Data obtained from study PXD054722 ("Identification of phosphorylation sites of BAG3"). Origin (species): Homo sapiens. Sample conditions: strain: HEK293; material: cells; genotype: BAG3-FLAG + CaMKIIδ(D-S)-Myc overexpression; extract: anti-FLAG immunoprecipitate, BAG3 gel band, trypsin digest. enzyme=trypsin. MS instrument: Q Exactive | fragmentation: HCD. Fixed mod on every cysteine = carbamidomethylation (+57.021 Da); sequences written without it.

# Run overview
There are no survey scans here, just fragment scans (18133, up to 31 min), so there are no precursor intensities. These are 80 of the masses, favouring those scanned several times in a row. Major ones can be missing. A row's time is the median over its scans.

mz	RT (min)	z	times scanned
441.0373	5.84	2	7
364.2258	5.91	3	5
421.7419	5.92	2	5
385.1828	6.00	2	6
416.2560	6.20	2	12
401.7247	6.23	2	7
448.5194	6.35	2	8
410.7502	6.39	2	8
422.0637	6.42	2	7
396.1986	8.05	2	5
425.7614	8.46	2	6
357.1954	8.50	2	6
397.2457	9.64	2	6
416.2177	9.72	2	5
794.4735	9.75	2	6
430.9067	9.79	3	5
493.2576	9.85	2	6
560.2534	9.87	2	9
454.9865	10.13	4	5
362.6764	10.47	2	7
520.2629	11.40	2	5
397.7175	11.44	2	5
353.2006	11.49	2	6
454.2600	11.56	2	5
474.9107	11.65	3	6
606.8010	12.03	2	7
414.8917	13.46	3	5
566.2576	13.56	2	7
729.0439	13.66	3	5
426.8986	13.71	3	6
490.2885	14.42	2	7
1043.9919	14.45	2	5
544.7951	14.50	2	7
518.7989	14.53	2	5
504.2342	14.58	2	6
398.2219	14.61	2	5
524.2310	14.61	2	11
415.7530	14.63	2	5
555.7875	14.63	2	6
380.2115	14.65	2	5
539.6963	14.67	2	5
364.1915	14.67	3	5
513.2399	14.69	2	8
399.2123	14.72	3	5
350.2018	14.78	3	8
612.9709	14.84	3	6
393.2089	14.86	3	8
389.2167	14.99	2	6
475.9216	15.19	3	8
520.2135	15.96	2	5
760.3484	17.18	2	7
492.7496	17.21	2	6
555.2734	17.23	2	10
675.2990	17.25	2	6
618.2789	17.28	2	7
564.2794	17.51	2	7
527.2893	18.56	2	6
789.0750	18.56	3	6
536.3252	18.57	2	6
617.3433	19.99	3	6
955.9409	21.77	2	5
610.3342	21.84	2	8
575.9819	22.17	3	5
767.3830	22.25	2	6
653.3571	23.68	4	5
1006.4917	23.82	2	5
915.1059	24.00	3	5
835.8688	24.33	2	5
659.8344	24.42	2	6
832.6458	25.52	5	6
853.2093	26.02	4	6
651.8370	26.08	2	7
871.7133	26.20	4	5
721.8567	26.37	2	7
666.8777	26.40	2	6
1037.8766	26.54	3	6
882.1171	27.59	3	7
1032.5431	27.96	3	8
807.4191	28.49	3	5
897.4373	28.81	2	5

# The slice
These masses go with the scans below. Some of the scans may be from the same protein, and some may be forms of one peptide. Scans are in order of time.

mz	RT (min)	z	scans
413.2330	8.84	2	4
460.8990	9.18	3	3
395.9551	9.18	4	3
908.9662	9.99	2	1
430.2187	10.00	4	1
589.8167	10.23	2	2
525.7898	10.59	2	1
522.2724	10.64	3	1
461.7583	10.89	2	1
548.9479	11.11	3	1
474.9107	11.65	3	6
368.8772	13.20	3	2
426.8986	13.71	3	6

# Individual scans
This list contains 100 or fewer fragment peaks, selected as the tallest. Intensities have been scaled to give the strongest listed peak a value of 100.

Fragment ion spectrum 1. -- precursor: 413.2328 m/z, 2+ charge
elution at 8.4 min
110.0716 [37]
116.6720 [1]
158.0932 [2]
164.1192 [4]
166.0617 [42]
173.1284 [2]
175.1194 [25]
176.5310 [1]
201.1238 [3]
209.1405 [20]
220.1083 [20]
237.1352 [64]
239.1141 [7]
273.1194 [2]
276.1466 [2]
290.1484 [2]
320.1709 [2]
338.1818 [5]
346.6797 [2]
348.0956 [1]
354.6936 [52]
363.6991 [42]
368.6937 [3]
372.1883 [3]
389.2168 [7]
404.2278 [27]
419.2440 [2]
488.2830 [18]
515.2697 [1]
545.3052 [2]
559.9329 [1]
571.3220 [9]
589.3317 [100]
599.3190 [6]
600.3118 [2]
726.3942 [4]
Identified fragments:
y1: 175.1194
y2: 290.1484
y3: 389.2168
y4: 488.2830
y5: 589.3317
y6: 726.3942
y6²⁺: 363.6991
b2: 237.1352
b3: 338.1818
y1-NH3: 158.0932
y2-NH3: 273.1194
y3-NH3: 372.1883
y5-H2O: 571.3220
y6-H2O²⁺: 354.6936
b3-H2O: 320.1709
b4-H2O: 419.2440
a2: 209.1405
precursor-H2O²⁺: 404.2278
int. TV-CO: 173.1284
int. TV: 201.1238
int. HT: 239.1141
immonium H: 110.0716
Assignment: VHTVVDR [high, 99%]
Source protein: BAG family molecular chaperone regulator 3 (BAG3, O95817)

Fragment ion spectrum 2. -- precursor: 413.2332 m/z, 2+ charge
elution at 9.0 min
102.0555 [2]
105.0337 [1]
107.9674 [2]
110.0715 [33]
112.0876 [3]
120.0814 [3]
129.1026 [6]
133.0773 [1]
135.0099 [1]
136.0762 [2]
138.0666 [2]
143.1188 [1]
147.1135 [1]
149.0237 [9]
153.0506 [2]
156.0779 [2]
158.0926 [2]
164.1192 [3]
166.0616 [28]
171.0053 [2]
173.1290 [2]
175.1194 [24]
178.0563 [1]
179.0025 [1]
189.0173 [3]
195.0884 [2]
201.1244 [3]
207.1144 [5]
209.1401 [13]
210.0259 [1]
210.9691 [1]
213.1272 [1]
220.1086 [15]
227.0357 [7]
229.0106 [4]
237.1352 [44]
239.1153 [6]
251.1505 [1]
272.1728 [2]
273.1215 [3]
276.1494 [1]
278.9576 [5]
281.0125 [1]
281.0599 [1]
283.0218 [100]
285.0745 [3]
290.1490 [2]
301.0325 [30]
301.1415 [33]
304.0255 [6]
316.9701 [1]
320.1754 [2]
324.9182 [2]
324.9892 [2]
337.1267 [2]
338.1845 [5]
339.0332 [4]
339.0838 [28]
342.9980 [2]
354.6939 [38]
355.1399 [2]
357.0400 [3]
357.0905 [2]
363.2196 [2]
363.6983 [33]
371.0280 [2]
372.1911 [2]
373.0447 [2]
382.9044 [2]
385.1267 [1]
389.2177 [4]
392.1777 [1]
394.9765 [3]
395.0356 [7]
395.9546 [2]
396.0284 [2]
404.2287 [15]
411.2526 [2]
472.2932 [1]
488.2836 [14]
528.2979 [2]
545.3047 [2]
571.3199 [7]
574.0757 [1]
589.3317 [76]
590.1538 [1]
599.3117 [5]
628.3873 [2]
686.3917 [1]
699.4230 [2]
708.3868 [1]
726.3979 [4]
Same precursor as scan 1. Recurring here: that scan's b3, y1, y2, y3, y4, y5, y6 and y6²⁺.
Identified fragments:
y1: 175.1194
y2: 290.1490
y3: 389.2177
y4: 488.2836
y5: 589.3317
y6: 726.3979
y6²⁺: 363.6983
b2: 237.1352
b3: 338.1845
y1-NH3: 158.0926
y2-NH3: 273.1215
y3-NH3: 372.1911
y5-H2O: 571.3199
y6-H2O: 708.3868
y6-H2O²⁺: 354.6939
b3-H2O: 320.1754
a2: 209.1401
precursor-H2O²⁺: 404.2287
int. TV-CO: 173.1290
int. TV: 201.1244
int. HT: 239.1153
immonium H: 110.0715
immonium R-NH3: 112.0876
Assignment: VHTVVDR [high, 99%]
Source protein: BAG family molecular chaperone regulator 3 (BAG3, O95817)

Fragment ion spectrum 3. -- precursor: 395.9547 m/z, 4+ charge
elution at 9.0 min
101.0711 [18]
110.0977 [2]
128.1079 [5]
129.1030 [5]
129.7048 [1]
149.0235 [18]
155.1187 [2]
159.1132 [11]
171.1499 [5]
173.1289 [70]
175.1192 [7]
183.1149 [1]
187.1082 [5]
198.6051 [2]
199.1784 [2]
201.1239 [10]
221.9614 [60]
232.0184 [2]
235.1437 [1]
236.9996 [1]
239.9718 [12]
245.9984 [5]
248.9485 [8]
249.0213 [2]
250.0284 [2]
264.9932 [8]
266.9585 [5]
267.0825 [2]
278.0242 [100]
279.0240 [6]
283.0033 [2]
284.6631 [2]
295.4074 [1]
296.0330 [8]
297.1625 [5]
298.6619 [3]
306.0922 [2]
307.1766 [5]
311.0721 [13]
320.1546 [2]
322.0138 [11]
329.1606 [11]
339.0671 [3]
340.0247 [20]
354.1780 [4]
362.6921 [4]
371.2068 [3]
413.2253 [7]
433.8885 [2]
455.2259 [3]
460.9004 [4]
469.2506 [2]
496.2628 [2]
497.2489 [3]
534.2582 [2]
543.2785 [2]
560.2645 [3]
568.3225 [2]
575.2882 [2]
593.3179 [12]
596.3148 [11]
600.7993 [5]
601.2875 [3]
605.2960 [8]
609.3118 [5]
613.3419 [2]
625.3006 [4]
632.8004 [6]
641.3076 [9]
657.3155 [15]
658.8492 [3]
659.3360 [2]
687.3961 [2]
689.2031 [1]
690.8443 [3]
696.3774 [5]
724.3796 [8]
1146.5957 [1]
Identified fragments:
y1: 175.1192
y3: 413.2253
y4: 560.2645
y5: 657.3155
y5²⁺: 329.1606
y10²⁺: 641.3076
y11²⁺: 690.8443
y11³⁺: 460.9004
b2: 201.1239
y3-NH3²⁺: 198.6051
y4-CH4SO: 496.2628
y5-CH4SO: 593.3179
y5-CH4SO²⁺: 297.1625
y5-H2O²⁺: 320.1546
y9-NH3²⁺: 575.2882
y10-CH4SO²⁺: 609.3118
y10-NH3²⁺: 632.8004
y11-CH4SO²⁺: 658.8492
b2-H2O: 183.1149
a2: 173.1289
int. PQQ: 354.1780
int. VDR: 371.2068
int. DRPQ: 497.2489
immonium Q: 101.0711
Assignment: TVVDRPQQPM[Oxidation]THR [high, 99%]
Source protein: BAG family molecular chaperone regulator 3 (BAG3, O95817)

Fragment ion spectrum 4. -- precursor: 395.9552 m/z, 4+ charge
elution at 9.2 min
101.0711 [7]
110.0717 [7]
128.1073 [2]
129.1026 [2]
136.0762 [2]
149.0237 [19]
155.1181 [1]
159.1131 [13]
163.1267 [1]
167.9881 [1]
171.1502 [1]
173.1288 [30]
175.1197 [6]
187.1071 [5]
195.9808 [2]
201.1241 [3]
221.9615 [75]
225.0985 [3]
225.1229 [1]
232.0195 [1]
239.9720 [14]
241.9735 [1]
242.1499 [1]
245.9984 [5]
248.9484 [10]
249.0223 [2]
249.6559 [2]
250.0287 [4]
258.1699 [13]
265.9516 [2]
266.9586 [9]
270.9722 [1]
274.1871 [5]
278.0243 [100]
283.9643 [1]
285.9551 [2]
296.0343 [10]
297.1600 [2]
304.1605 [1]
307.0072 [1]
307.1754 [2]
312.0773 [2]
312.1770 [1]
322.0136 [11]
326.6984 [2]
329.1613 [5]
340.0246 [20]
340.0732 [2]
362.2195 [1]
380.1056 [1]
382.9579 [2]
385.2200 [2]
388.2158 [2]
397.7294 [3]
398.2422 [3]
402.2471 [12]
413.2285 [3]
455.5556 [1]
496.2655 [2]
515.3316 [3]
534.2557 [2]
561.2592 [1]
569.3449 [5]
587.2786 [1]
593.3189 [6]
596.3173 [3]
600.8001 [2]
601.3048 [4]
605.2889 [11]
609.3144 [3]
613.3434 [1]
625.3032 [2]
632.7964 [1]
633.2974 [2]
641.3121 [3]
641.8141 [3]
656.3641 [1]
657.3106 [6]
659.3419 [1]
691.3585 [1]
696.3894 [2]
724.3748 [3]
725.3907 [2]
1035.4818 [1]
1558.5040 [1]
Same precursor as scan 3 and at about the same time. Recurring here: that scan's b2, y1, y3, y5, y5²⁺ and y10²⁺.
Identified fragments:
y1: 175.1197
y2: 312.1770
y3: 413.2285
y5: 657.3106
y5²⁺: 329.1613
y10²⁺: 641.3121
b2: 201.1241
y4-CH4SO: 496.2655
y5-CH4SO: 593.3189
y5-CH4SO²⁺: 297.1600
y10-CH4SO²⁺: 609.3144
y10-NH3²⁺: 632.7964
a2: 173.1288
immonium Q: 101.0711
immonium H: 110.0717
y10-NH3²⁺+i: 633.2974
y10²⁺+i: 641.8141
Assignment: TVVDRPQQPM[Oxidation]THR [medium, 80%]
Source protein: BAG family molecular chaperone regulator 3 (BAG3, O95817), if the peptide is right

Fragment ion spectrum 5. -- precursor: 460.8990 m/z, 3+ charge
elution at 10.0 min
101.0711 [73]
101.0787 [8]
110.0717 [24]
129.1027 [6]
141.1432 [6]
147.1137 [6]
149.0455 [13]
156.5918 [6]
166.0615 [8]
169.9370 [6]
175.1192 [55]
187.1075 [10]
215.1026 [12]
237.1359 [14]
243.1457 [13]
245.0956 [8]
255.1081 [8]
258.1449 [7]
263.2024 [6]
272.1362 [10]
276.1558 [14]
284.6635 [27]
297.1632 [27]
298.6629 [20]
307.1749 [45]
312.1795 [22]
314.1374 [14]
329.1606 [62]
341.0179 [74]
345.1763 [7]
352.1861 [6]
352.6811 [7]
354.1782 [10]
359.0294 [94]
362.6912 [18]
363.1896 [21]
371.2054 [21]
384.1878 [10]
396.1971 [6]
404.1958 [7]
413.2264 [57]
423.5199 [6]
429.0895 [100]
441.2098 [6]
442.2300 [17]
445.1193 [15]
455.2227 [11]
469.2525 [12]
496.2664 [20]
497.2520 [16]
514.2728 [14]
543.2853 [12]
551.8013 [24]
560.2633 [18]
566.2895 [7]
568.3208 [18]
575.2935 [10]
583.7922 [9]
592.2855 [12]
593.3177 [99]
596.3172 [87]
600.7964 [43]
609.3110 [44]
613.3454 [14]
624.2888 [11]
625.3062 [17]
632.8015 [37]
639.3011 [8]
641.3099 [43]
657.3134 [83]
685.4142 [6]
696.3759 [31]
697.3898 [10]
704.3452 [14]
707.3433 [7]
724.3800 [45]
Relative to scan 3, the neutral mass is about 200.11 Da lighter. Recurring here: scan 3's y1, y3, y4, y5, y5²⁺ and y10²⁺.
Identified fragments:
y1: 175.1192
y2: 312.1795
y2²⁺: 156.5918
y3: 413.2264
y4: 560.2633
y5: 657.3134
y5²⁺: 329.1606
y9²⁺: 583.7922
y10²⁺: 641.3099
b2: 215.1026
b3: 371.2054
b5: 596.3172
b5²⁺: 298.6629
b6: 724.3800
b6²⁺: 362.6912
y3-NH3: 396.1971
y4-CH4SO: 496.2664
y5-CH4SO: 593.3177
y5-H2O: 639.3011
y5-CH4SO²⁺: 297.1632
y6-H2O²⁺: 384.1878
y9-CH4SO²⁺: 551.8013
y10-CH4SO²⁺: 609.3110
y10-NH3²⁺: 632.8015
b3-NH3: 354.1782
b6-NH3: 707.3433
a2: 187.1075
a5: 568.3208
a6: 696.3759
precursor-NH3³⁺: 455.2227
immonium Q: 101.0711
immonium H: 110.0717
Assignment: VDRPQQPM[Oxidation]THR [high, 99%]
Source protein: BAG family molecular chaperone regulator 3 (BAG3, O95817)

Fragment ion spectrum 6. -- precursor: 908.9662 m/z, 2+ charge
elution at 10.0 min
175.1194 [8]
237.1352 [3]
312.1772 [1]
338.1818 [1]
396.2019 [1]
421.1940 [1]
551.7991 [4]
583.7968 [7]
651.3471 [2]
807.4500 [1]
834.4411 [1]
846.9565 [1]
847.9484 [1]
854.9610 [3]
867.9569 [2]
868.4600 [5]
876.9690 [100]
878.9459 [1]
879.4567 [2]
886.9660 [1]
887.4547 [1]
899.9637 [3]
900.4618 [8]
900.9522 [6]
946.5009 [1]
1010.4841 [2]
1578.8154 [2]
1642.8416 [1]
Against scan 5, this peptide measures about 436.24 Da heavier. Recurring here: that scan's y1, y2 and y9²⁺. Moved by the same mass: scan 5's b2 to 651.3471 (b6 here), b3 to 807.4500 (b7 here).
Identified fragments:
y1: 175.1194
y2: 312.1772
y8: 1010.4841
y9²⁺: 583.7968
b2: 237.1352
b3: 338.1818
b6: 651.3471
b7: 807.4500
y3-NH3: 396.2019
y9-CH4SO²⁺: 551.7991
b14-CH4SO: 1578.8154
precursor-CH4SO²⁺: 876.9690
precursor-H2O²⁺: 899.9637
precursor-NH3²⁺: 900.4618
Assignment: VHTVVDRPQQPM[Oxidation]THR [fairly high, 90%]
Source protein: BAG family molecular chaperone regulator 3 (BAG3, O95817)

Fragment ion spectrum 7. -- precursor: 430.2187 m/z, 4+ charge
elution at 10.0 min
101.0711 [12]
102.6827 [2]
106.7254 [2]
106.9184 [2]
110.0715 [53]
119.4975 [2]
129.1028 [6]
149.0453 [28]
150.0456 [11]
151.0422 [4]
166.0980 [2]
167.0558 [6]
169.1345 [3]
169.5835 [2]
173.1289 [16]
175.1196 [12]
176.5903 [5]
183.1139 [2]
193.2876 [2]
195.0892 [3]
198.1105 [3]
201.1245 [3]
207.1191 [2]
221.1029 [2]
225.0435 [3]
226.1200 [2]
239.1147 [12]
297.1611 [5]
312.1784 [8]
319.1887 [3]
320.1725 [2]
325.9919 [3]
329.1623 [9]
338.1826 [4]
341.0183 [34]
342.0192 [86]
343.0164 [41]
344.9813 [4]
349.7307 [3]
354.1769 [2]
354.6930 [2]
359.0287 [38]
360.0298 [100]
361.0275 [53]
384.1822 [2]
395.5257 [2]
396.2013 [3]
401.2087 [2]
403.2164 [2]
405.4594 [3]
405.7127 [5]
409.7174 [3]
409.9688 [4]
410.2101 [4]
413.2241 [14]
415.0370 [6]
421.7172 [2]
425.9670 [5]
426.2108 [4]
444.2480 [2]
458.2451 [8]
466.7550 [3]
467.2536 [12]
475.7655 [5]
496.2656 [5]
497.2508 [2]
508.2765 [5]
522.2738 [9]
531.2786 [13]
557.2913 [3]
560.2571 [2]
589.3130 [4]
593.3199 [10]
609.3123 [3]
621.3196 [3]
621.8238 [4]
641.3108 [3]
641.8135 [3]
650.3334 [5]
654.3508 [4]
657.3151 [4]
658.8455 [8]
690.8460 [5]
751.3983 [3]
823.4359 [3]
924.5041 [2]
Against scan 6, this peptide measures about 99.07 Da lighter. Recurring here: that scan's y1 and y2. Moved by the same mass: scan 6's b3 to 239.1147 (b2 here).
Identified fragments:
y1: 175.1196
y2: 312.1784
y3: 413.2241
y3²⁺: 207.1191
y4: 560.2571
y5: 657.3151
y5²⁺: 329.1623
y10²⁺: 641.3108
y11²⁺: 690.8460
b2: 239.1147
b3: 338.1826
b6²⁺: 354.6930
b7²⁺: 403.2164
b8²⁺: 467.2536
b9²⁺: 531.2786
y3-NH3: 396.2013
y3-H2O²⁺: 198.1105
y4-CH4SO: 496.2656
y5-CH4SO: 593.3199
y5-CH4SO²⁺: 297.1611
y6-H2O²⁺: 384.1822
y10-CH4SO²⁺: 609.3123
y11-CH4SO²⁺: 658.8455
b2-H2O: 221.1029
b3-H2O: 320.1725
b8-H2O²⁺: 458.2451
b9-H2O²⁺: 522.2738
precursor-NH3⁴⁺: 425.9670
int. PQQ: 354.1769
int. DRPQ: 497.2508
immonium Q: 101.0711
immonium H: 110.0715
y10²⁺+i: 641.8135
Assignment: HTVVDRPQQPM[Oxidation]THR [high, 99%]
Source protein: BAG family molecular chaperone regulator 3 (BAG3, O95817)

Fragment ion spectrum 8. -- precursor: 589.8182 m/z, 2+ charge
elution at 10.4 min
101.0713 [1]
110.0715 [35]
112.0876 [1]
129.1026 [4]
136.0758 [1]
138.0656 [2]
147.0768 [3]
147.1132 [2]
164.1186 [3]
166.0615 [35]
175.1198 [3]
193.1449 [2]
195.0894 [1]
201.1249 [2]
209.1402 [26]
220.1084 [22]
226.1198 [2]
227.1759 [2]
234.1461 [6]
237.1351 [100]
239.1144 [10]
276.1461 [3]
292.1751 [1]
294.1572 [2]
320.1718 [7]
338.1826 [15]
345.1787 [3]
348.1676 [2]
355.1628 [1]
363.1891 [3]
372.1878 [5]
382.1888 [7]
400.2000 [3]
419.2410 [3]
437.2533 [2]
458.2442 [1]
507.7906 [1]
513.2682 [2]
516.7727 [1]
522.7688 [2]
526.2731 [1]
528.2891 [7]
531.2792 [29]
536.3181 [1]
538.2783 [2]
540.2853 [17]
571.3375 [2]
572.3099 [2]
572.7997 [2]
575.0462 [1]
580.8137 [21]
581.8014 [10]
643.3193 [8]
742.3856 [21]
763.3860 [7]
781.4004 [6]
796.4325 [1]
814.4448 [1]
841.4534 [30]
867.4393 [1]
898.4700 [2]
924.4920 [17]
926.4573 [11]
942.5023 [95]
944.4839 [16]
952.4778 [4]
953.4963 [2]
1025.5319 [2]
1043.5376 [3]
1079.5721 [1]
Compared with scan 2, the neutral mass is about 353.17 Da heavier. Recurring here: that scan's b2 and b3. Moved by the same mass: that scan's y1 to 528.2891 (y4 here), y2 to 643.3193 (y5 here), y3 to 742.3856 (y6 here), y4 to 841.4534 (y7 here), y5 to 942.5023 (y8 here).
Identified fragments:
y1: 147.0768
y3: 372.1878
y4: 528.2891
y5: 643.3193
y6: 742.3856
y7: 841.4534
y8: 942.5023
y9: 1079.5721
y9²⁺: 540.2853
b2: 237.1351
b3: 338.1826
b4: 437.2533
b5: 536.3181
y3-NH3: 355.1628
y8-H2O: 924.4920
y9-H2O²⁺: 531.2792
b3-H2O: 320.1718
b4-H2O: 419.2410
a2: 209.1402
precursor-H2O²⁺: 580.8137
int. TV: 201.1249
int. PQ: 226.1198
int. HT: 239.1144
immonium Q: 101.0713
immonium H: 110.0715
immonium R-NH3: 112.0876
Assignment: VHTVVDRPQQ [high, 99%]
Source protein: BAG family molecular chaperone regulator 3 (BAG3, O95817)

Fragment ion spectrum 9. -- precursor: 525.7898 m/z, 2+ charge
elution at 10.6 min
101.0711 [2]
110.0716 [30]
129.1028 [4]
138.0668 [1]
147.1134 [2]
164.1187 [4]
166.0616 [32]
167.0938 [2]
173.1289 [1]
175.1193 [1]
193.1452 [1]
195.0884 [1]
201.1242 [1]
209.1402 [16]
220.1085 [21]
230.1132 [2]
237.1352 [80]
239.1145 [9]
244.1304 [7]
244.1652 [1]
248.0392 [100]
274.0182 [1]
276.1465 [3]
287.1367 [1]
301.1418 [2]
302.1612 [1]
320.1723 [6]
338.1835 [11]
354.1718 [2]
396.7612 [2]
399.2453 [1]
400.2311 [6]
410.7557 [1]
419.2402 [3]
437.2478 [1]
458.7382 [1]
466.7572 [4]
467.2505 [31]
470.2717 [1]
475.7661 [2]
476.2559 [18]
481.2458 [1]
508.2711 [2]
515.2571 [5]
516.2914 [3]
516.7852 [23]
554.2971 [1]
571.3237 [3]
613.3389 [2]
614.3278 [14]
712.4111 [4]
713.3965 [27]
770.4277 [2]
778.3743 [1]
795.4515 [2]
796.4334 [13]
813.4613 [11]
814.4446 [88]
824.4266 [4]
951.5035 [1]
Relative to scan 8, the neutral mass is about 128.06 Da lighter. The peaks in common include scan 8's b2, b3 and b4. Moved by the same mass: scan 8's y3 to 244.1304 (y2 here), y4 to 400.2311 (y3 here), y5 to 515.2571 (y4 here), y6 to 614.3278 (y5 here), y7 to 713.3965 (y6 here).
Identified fragments:
y2: 244.1304
y3: 400.2311
y4: 515.2571
y5: 614.3278
y6: 713.3965
y7: 814.4446
y8: 951.5035
y8²⁺: 476.2559
b2: 237.1352
b3: 338.1835
b4: 437.2478
y7-H2O: 796.4334
y8-H2O²⁺: 467.2505
b3-H2O: 320.1723
b4-H2O: 419.2402
a2: 209.1402
precursor-H2O²⁺: 516.7852
int. TV-CO: 173.1289
int. TV: 201.1242
int. HT: 239.1145
int. VVDR: 470.2717
immonium Q: 101.0711
immonium H: 110.0716
Assignment: VHTVVDRPQ [high, 99%]
Source protein: BAG family molecular chaperone regulator 3 (BAG3, O95817)

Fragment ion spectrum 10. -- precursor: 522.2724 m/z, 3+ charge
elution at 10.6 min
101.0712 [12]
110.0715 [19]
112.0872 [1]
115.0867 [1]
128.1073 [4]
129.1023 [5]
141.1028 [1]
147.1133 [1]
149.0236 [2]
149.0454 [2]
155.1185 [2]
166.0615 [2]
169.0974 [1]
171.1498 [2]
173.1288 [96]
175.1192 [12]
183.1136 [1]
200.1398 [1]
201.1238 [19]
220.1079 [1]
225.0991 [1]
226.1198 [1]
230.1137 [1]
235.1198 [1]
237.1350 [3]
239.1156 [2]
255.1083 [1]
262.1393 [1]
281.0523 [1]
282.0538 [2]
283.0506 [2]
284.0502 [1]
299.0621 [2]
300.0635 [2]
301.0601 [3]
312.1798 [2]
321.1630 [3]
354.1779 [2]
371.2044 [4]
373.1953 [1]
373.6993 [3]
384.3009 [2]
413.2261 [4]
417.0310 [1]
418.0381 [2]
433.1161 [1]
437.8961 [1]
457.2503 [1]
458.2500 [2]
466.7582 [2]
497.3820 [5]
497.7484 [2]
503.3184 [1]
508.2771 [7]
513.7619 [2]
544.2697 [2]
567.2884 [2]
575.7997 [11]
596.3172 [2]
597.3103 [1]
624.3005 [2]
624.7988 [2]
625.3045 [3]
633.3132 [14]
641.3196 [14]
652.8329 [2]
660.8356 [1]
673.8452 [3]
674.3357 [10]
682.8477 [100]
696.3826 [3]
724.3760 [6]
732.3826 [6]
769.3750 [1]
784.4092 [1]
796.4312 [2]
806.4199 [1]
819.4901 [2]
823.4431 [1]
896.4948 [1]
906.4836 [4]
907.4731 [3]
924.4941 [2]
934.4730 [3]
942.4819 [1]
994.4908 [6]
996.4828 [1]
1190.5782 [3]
Relative to scan 3, this peptide measures about 15.99 Da lighter. Shared peaks include scan 3's b2, y1 and y3. Shifted by that mass, divided by the ion's charge: that scan's y4 to 544.2697, y5 to 641.3196, y5²⁺ to 321.1630, y10²⁺ to 633.3132, y11²⁺ to 682.8477.
Identified fragments:
y1: 175.1192
y2: 312.1798
y3: 413.2261
y4: 544.2697
y5: 641.3196
y5²⁺: 321.1630
y6: 769.3750
y8: 994.4908
y8²⁺: 497.7484
y9²⁺: 575.7997
y10²⁺: 633.3132
y11²⁺: 682.8477
y12²⁺: 732.3826
b2: 201.1238
b7: 796.4312
b8: 924.4941
y9-NH3²⁺: 567.2884
y10-NH3²⁺: 624.7988
y11-H2O²⁺: 673.8452
y11-NH3²⁺: 674.3357
b2-H2O: 183.1136
b8-H2O: 906.4836
b8-NH3: 907.4731
a2: 173.1288
a8: 896.4948
int. PQ: 226.1198
int. TH: 239.1156
int. PQQ: 354.1779
int. VDR: 371.2044
immonium Q: 101.0712
immonium H: 110.0715
immonium R-NH3: 112.0872
y10-NH3²⁺+i: 625.3045
Assignment: TVVDRPQQPMTHR [high, 99%]
Source protein: BAG family molecular chaperone regulator 3 (BAG3, O95817)

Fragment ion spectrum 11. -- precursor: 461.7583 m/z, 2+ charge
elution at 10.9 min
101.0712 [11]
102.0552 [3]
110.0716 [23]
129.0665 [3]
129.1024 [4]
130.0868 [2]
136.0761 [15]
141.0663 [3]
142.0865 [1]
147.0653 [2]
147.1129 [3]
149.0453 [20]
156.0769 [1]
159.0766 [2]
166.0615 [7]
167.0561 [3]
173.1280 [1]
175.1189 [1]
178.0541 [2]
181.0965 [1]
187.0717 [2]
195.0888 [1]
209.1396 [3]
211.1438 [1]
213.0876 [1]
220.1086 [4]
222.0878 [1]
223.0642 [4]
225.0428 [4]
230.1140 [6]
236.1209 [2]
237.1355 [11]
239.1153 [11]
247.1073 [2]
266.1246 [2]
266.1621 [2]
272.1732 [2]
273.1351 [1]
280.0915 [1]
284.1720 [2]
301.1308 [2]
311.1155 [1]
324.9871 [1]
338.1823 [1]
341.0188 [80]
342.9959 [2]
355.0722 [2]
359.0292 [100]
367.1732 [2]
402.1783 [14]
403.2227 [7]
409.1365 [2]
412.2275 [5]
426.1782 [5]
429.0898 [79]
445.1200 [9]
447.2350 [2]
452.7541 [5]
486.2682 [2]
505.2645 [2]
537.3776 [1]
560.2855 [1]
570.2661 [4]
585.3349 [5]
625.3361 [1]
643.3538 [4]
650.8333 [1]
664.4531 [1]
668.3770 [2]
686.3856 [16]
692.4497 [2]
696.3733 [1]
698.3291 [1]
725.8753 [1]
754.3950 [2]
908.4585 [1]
Against scan 2, the neutral mass is about 97.05 Da heavier. The peaks in common include scan 2's b2 and b3. Moved by the same mass, divided by the ion's charge: scan 2's y1 to 272.1732 (y2 here), y3 to 486.2682 (y4 here), y4 to 585.3349 (y5 here), y5 to 686.3856 (y6 here), y6²⁺ to 412.2275 (y7²⁺ here).
Identified fragments:
y2: 272.1732
y4: 486.2682
y5: 585.3349
y6: 686.3856
y7²⁺: 412.2275
b2: 237.1355
b3: 338.1823
y6-H2O: 668.3770
y7-H2O²⁺: 403.2227
a2: 209.1396
precursor-H2O²⁺: 452.7541
immonium H: 110.0716
Assignment: VHTVVDRP [medium, 80%]
Source protein: BAG family molecular chaperone regulator 3 (BAG3, O95817), if the peptide is right

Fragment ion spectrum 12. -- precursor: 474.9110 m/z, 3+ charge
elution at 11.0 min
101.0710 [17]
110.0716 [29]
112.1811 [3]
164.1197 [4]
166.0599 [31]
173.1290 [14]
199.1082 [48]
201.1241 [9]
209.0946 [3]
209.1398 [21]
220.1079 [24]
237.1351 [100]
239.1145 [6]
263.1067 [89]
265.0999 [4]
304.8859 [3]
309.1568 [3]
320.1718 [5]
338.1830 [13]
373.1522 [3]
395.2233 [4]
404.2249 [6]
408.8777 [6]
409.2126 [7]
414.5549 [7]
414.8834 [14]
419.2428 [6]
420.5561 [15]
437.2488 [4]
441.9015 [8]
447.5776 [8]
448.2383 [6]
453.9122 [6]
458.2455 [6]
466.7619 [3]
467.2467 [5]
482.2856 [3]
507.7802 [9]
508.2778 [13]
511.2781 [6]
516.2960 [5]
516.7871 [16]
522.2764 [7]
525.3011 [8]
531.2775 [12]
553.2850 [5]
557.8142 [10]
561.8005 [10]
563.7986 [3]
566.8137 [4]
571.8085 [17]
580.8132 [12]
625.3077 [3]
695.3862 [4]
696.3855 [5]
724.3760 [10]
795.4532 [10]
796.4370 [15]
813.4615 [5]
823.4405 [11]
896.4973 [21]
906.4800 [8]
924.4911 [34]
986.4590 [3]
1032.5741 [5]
Compared with scan 8, this peptide measures about 244.09 Da heavier. Shared peaks include scan 8's b2, b3 and b4. Shifted by that mass: scan 8's y6 to 986.4590 (y8 here).
Identified fragments:
y2: 263.1067
y8: 986.4590
b2: 237.1351
b3: 338.1830
b4: 437.2488
b7²⁺: 404.2249
b9: 1032.5741
b9²⁺: 516.7871
b10²⁺: 580.8132
y2-CH4SO: 199.1082
y3-H2O: 373.1522
b3-H2O: 320.1718
b4-H2O: 419.2428
b7-H2O²⁺: 395.2233
b9-H2O²⁺: 507.7802
b9-NH3²⁺: 508.2778
b10-H2O²⁺: 571.8085
a2: 209.1398
int. TV-CO: 173.1290
int. TV: 201.1241
int. HT: 239.1145
immonium Q: 101.0710
immonium H: 110.0716
Assignment: VHTVVDRPQQPM[Oxidation] [high, 99%]
Source protein: BAG family molecular chaperone regulator 3 (BAG3, O95817)

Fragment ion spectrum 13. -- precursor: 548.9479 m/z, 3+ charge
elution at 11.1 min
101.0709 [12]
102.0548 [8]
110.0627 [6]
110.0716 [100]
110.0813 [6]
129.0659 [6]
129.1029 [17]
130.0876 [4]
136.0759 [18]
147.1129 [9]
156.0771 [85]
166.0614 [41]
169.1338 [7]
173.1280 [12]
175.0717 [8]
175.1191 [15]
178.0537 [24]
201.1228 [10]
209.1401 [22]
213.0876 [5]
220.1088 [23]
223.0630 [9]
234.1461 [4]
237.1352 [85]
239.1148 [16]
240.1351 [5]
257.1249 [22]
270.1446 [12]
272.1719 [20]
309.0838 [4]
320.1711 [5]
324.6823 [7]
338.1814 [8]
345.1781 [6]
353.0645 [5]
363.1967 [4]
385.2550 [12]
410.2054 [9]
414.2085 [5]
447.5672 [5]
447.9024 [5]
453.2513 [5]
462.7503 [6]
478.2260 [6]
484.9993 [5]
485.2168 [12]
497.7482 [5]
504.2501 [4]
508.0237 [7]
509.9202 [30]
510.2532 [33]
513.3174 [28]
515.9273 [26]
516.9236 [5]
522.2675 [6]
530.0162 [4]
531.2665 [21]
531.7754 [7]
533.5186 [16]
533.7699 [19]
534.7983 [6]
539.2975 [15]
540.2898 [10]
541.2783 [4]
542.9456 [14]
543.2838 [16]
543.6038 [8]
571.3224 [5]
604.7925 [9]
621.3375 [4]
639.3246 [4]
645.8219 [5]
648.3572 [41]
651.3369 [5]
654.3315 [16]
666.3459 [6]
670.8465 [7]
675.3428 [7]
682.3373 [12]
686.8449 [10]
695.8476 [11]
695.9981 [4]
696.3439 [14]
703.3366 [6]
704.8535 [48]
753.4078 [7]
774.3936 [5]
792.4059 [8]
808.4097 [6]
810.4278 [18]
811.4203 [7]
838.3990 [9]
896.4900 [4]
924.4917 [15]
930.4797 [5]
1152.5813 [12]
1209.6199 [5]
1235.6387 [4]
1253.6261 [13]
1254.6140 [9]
Relative to scan 8, this peptide measures about 466.20 Da heavier. The peaks in common include scan 8's b2 and b3. Shifted by that mass: scan 8's y3 to 838.3990 (y7 here).
Identified fragments:
y1: 156.0771
y2: 257.1249
y2²⁺: 129.0659
y4: 485.2168
y7: 838.3990
y8²⁺: 497.7482
y10²⁺: 604.7925
y11²⁺: 654.3315
y12²⁺: 704.8535
y13³⁺: 515.9273
b2: 237.1352
b3: 338.1814
b6: 651.3369
y2-H2O: 239.1148
y11-NH3²⁺: 645.8219
y12-H2O²⁺: 695.8476
y12-NH3²⁺: 696.3439
b3-H2O: 320.1711
a2: 209.1401
precursor-H2O³⁺: 542.9456
immonium Q: 101.0709
immonium H: 110.0716
precursor-H2O³⁺+i: 543.2838
Assignment: VHTVVDRPQQPMTH [high, 99%]
Source protein: BAG family molecular chaperone regulator 3 (BAG3, O95817)

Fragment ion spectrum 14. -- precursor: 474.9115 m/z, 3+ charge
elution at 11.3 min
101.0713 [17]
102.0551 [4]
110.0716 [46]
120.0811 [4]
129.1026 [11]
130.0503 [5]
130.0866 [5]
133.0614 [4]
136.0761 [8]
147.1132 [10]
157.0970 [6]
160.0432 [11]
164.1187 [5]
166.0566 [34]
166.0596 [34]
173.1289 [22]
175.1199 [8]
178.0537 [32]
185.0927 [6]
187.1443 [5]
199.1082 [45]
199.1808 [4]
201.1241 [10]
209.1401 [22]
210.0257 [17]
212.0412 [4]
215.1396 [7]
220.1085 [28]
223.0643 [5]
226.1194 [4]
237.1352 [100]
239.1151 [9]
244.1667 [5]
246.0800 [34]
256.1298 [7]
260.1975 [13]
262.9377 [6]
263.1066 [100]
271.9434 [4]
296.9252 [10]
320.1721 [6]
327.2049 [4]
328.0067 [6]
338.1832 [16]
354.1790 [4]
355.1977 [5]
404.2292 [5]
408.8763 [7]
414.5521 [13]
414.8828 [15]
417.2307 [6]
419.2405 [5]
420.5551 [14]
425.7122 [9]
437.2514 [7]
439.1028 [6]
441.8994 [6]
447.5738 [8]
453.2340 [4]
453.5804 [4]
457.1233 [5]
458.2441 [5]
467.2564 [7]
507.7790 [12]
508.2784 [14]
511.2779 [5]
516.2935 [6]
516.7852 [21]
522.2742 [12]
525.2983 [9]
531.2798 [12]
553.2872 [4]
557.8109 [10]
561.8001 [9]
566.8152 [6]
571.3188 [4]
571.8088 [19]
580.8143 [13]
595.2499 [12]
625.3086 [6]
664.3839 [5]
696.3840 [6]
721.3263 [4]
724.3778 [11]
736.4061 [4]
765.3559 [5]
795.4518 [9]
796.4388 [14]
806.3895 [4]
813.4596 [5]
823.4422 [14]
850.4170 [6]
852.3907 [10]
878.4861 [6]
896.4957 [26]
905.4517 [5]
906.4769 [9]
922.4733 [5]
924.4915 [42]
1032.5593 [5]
The same precursor as scan 12 and at about the same time. Recurring here: scan 12's b2, b3, b4, b7²⁺, b9, b9²⁺, b10²⁺ and y2.
Identified fragments:
y2: 263.1066
b2: 237.1352
b3: 338.1832
b4: 437.2514
b7²⁺: 404.2292
b9: 1032.5593
b9²⁺: 516.7852
b10²⁺: 580.8143
y1-CH4SO: 102.0551
y2-CH4SO: 199.1082
y8-CH4SO: 922.4733
b3-H2O: 320.1721
b4-H2O: 419.2405
b9-H2O²⁺: 507.7790
b10-H2O²⁺: 571.8088
a2: 209.1401
precursor-CH4SO³⁺: 453.5804
int. PQQ: 354.1790
immonium Q: 101.0713
immonium H: 110.0716
b9-H2O²⁺+i: 508.2784
Assignment: VHTVVDRPQQPM[Oxidation] [high, 99%]
Source protein: BAG family molecular chaperone regulator 3 (BAG3, O95817)

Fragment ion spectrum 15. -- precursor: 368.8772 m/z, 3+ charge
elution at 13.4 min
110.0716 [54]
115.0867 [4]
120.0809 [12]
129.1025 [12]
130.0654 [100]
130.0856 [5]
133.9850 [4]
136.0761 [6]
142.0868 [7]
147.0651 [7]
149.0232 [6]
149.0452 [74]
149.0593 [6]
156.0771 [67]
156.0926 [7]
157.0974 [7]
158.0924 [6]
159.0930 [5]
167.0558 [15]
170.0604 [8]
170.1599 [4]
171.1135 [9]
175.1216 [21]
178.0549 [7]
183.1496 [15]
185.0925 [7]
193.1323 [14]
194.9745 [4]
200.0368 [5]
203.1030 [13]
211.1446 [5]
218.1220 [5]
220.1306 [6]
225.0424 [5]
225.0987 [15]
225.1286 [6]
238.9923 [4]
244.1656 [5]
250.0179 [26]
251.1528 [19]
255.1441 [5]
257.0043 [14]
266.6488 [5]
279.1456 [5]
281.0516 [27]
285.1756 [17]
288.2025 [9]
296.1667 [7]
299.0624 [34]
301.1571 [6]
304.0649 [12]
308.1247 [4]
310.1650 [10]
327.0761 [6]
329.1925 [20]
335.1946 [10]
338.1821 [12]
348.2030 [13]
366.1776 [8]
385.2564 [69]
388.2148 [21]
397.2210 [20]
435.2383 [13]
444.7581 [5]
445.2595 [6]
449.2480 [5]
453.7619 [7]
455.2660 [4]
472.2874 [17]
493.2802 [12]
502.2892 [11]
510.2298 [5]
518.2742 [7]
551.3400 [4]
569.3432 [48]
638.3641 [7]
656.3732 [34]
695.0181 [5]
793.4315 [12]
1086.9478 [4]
Identified fragments:
y1: 175.1216
y2: 288.2025
y3: 385.2564
y3²⁺: 193.1323
y4: 472.2874
y5: 569.3432
y5²⁺: 285.1756
y6: 656.3732
y7: 793.4315
y7²⁺: 397.2210
y8²⁺: 453.7619
y9²⁺: 502.2892
y9³⁺: 335.1946
b4: 449.2480
b4²⁺: 225.1286
y1-NH3: 158.0924
y4-NH3: 455.2660
y5-H2O: 551.3400
y6-H2O: 638.3641
y7-H2O²⁺: 388.2148
y8-H2O²⁺: 444.7581
y9-H2O²⁺: 493.2802
b5-H2O: 518.2742
a2: 171.1135
int. LHS: 338.1821
int. PLH: 348.2030
int. PLHS: 435.2383
immonium H: 110.0716
Assignment: TPLHSPSPIR [high, 99%]
Source protein: BAG family molecular chaperone regulator 3 (BAG3, O95817)

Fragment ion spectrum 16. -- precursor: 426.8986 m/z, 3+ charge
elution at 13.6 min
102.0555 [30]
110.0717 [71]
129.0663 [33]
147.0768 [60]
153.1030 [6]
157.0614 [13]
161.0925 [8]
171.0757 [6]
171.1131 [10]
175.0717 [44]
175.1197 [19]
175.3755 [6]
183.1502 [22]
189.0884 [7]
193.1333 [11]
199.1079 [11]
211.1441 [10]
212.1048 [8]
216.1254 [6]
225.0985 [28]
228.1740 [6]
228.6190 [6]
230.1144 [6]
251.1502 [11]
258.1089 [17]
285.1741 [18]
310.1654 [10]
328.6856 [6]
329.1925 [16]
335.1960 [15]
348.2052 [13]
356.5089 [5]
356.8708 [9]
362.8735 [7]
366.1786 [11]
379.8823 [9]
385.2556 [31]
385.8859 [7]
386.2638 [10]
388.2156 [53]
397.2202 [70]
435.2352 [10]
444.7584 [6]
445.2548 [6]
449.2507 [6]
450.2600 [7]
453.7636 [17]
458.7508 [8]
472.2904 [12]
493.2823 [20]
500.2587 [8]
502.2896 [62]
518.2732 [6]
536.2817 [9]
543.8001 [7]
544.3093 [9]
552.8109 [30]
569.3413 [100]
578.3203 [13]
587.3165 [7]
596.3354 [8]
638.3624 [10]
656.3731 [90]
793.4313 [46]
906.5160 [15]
Against scan 15, the neutral mass is about 174.06 Da heavier. Recurring here: scan 15's y5, y5²⁺, y6, y7, y7²⁺, y8²⁺, y9²⁺ and y9³⁺.
Identified fragments:
y1: 175.1197
y3: 385.2556
y3²⁺: 193.1333
y4: 472.2904
y5: 569.3413
y5²⁺: 285.1741
y6: 656.3731
y6²⁺: 328.6856
y7: 793.4313
y7²⁺: 397.2202
y8: 906.5160
y8²⁺: 453.7636
y9²⁺: 502.2896
y9³⁺: 335.1960
y10²⁺: 552.8109
y11²⁺: 596.3354
b2: 175.0717
y6-H2O: 638.3624
y7-H2O²⁺: 388.2156
y8-H2O²⁺: 444.7584
y8-NH3²⁺: 445.2548
y9-H2O²⁺: 493.2823
y10-H2O²⁺: 543.8001
y11-H2O²⁺: 587.3165
b2-H2O: 157.0614
b3-H2O: 258.1089
a2: 147.0768
int. ST-CO: 161.0925
int. ST-H2O: 171.0757
int. TP-CO: 171.1131
int. PL-CO: 183.1502
int. ST: 189.0884
int. TP: 199.1079
int. PL: 211.1441
int. HS: 225.0985
int. LH: 251.1502
int. PLH: 348.2052
int. PLHS: 435.2352
int. TPLH: 449.2507
immonium H: 110.0717
Assignment: SSTPLHSPSPIR [high, 99%]
Source protein: BAG family molecular chaperone regulator 3 (BAG3, O95817)

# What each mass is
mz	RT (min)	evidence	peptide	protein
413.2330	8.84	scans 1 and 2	VHTVVDR	BAG3
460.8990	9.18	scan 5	VDRPQQPM[Oxidation]THR	BAG3
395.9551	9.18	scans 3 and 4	TVVDRPQQPM[Oxidation]THR	BAG3
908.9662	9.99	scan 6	VHTVVDRPQQPM[Oxidation]THR	BAG3
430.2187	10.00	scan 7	HTVVDRPQQPM[Oxidation]THR	BAG3
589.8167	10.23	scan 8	VHTVVDRPQQ	BAG3
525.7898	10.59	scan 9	VHTVVDRPQ	BAG3
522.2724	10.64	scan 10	TVVDRPQQPMTHR	BAG3
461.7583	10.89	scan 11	VHTVVDRP (uncertain)	BAG3, if the peptide is right
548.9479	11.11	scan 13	VHTVVDRPQQPMTH	BAG3
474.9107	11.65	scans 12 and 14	VHTVVDRPQQPM[Oxidation]	BAG3
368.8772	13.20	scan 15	TPLHSPSPIR	BAG3
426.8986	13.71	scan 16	SSTPLHSPSPIR	BAG3

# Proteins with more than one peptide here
- Scans 1, 2, 3, 5, 6, 7, 8, 9, 10, 12, 13, 14, 15 and 16: 11 peptides of BAG family molecular chaperone regulator 3 (BAG3, O95817). These scans cover residues 283-309 of its 575 residues. Scans 4 and 11 may belong here too.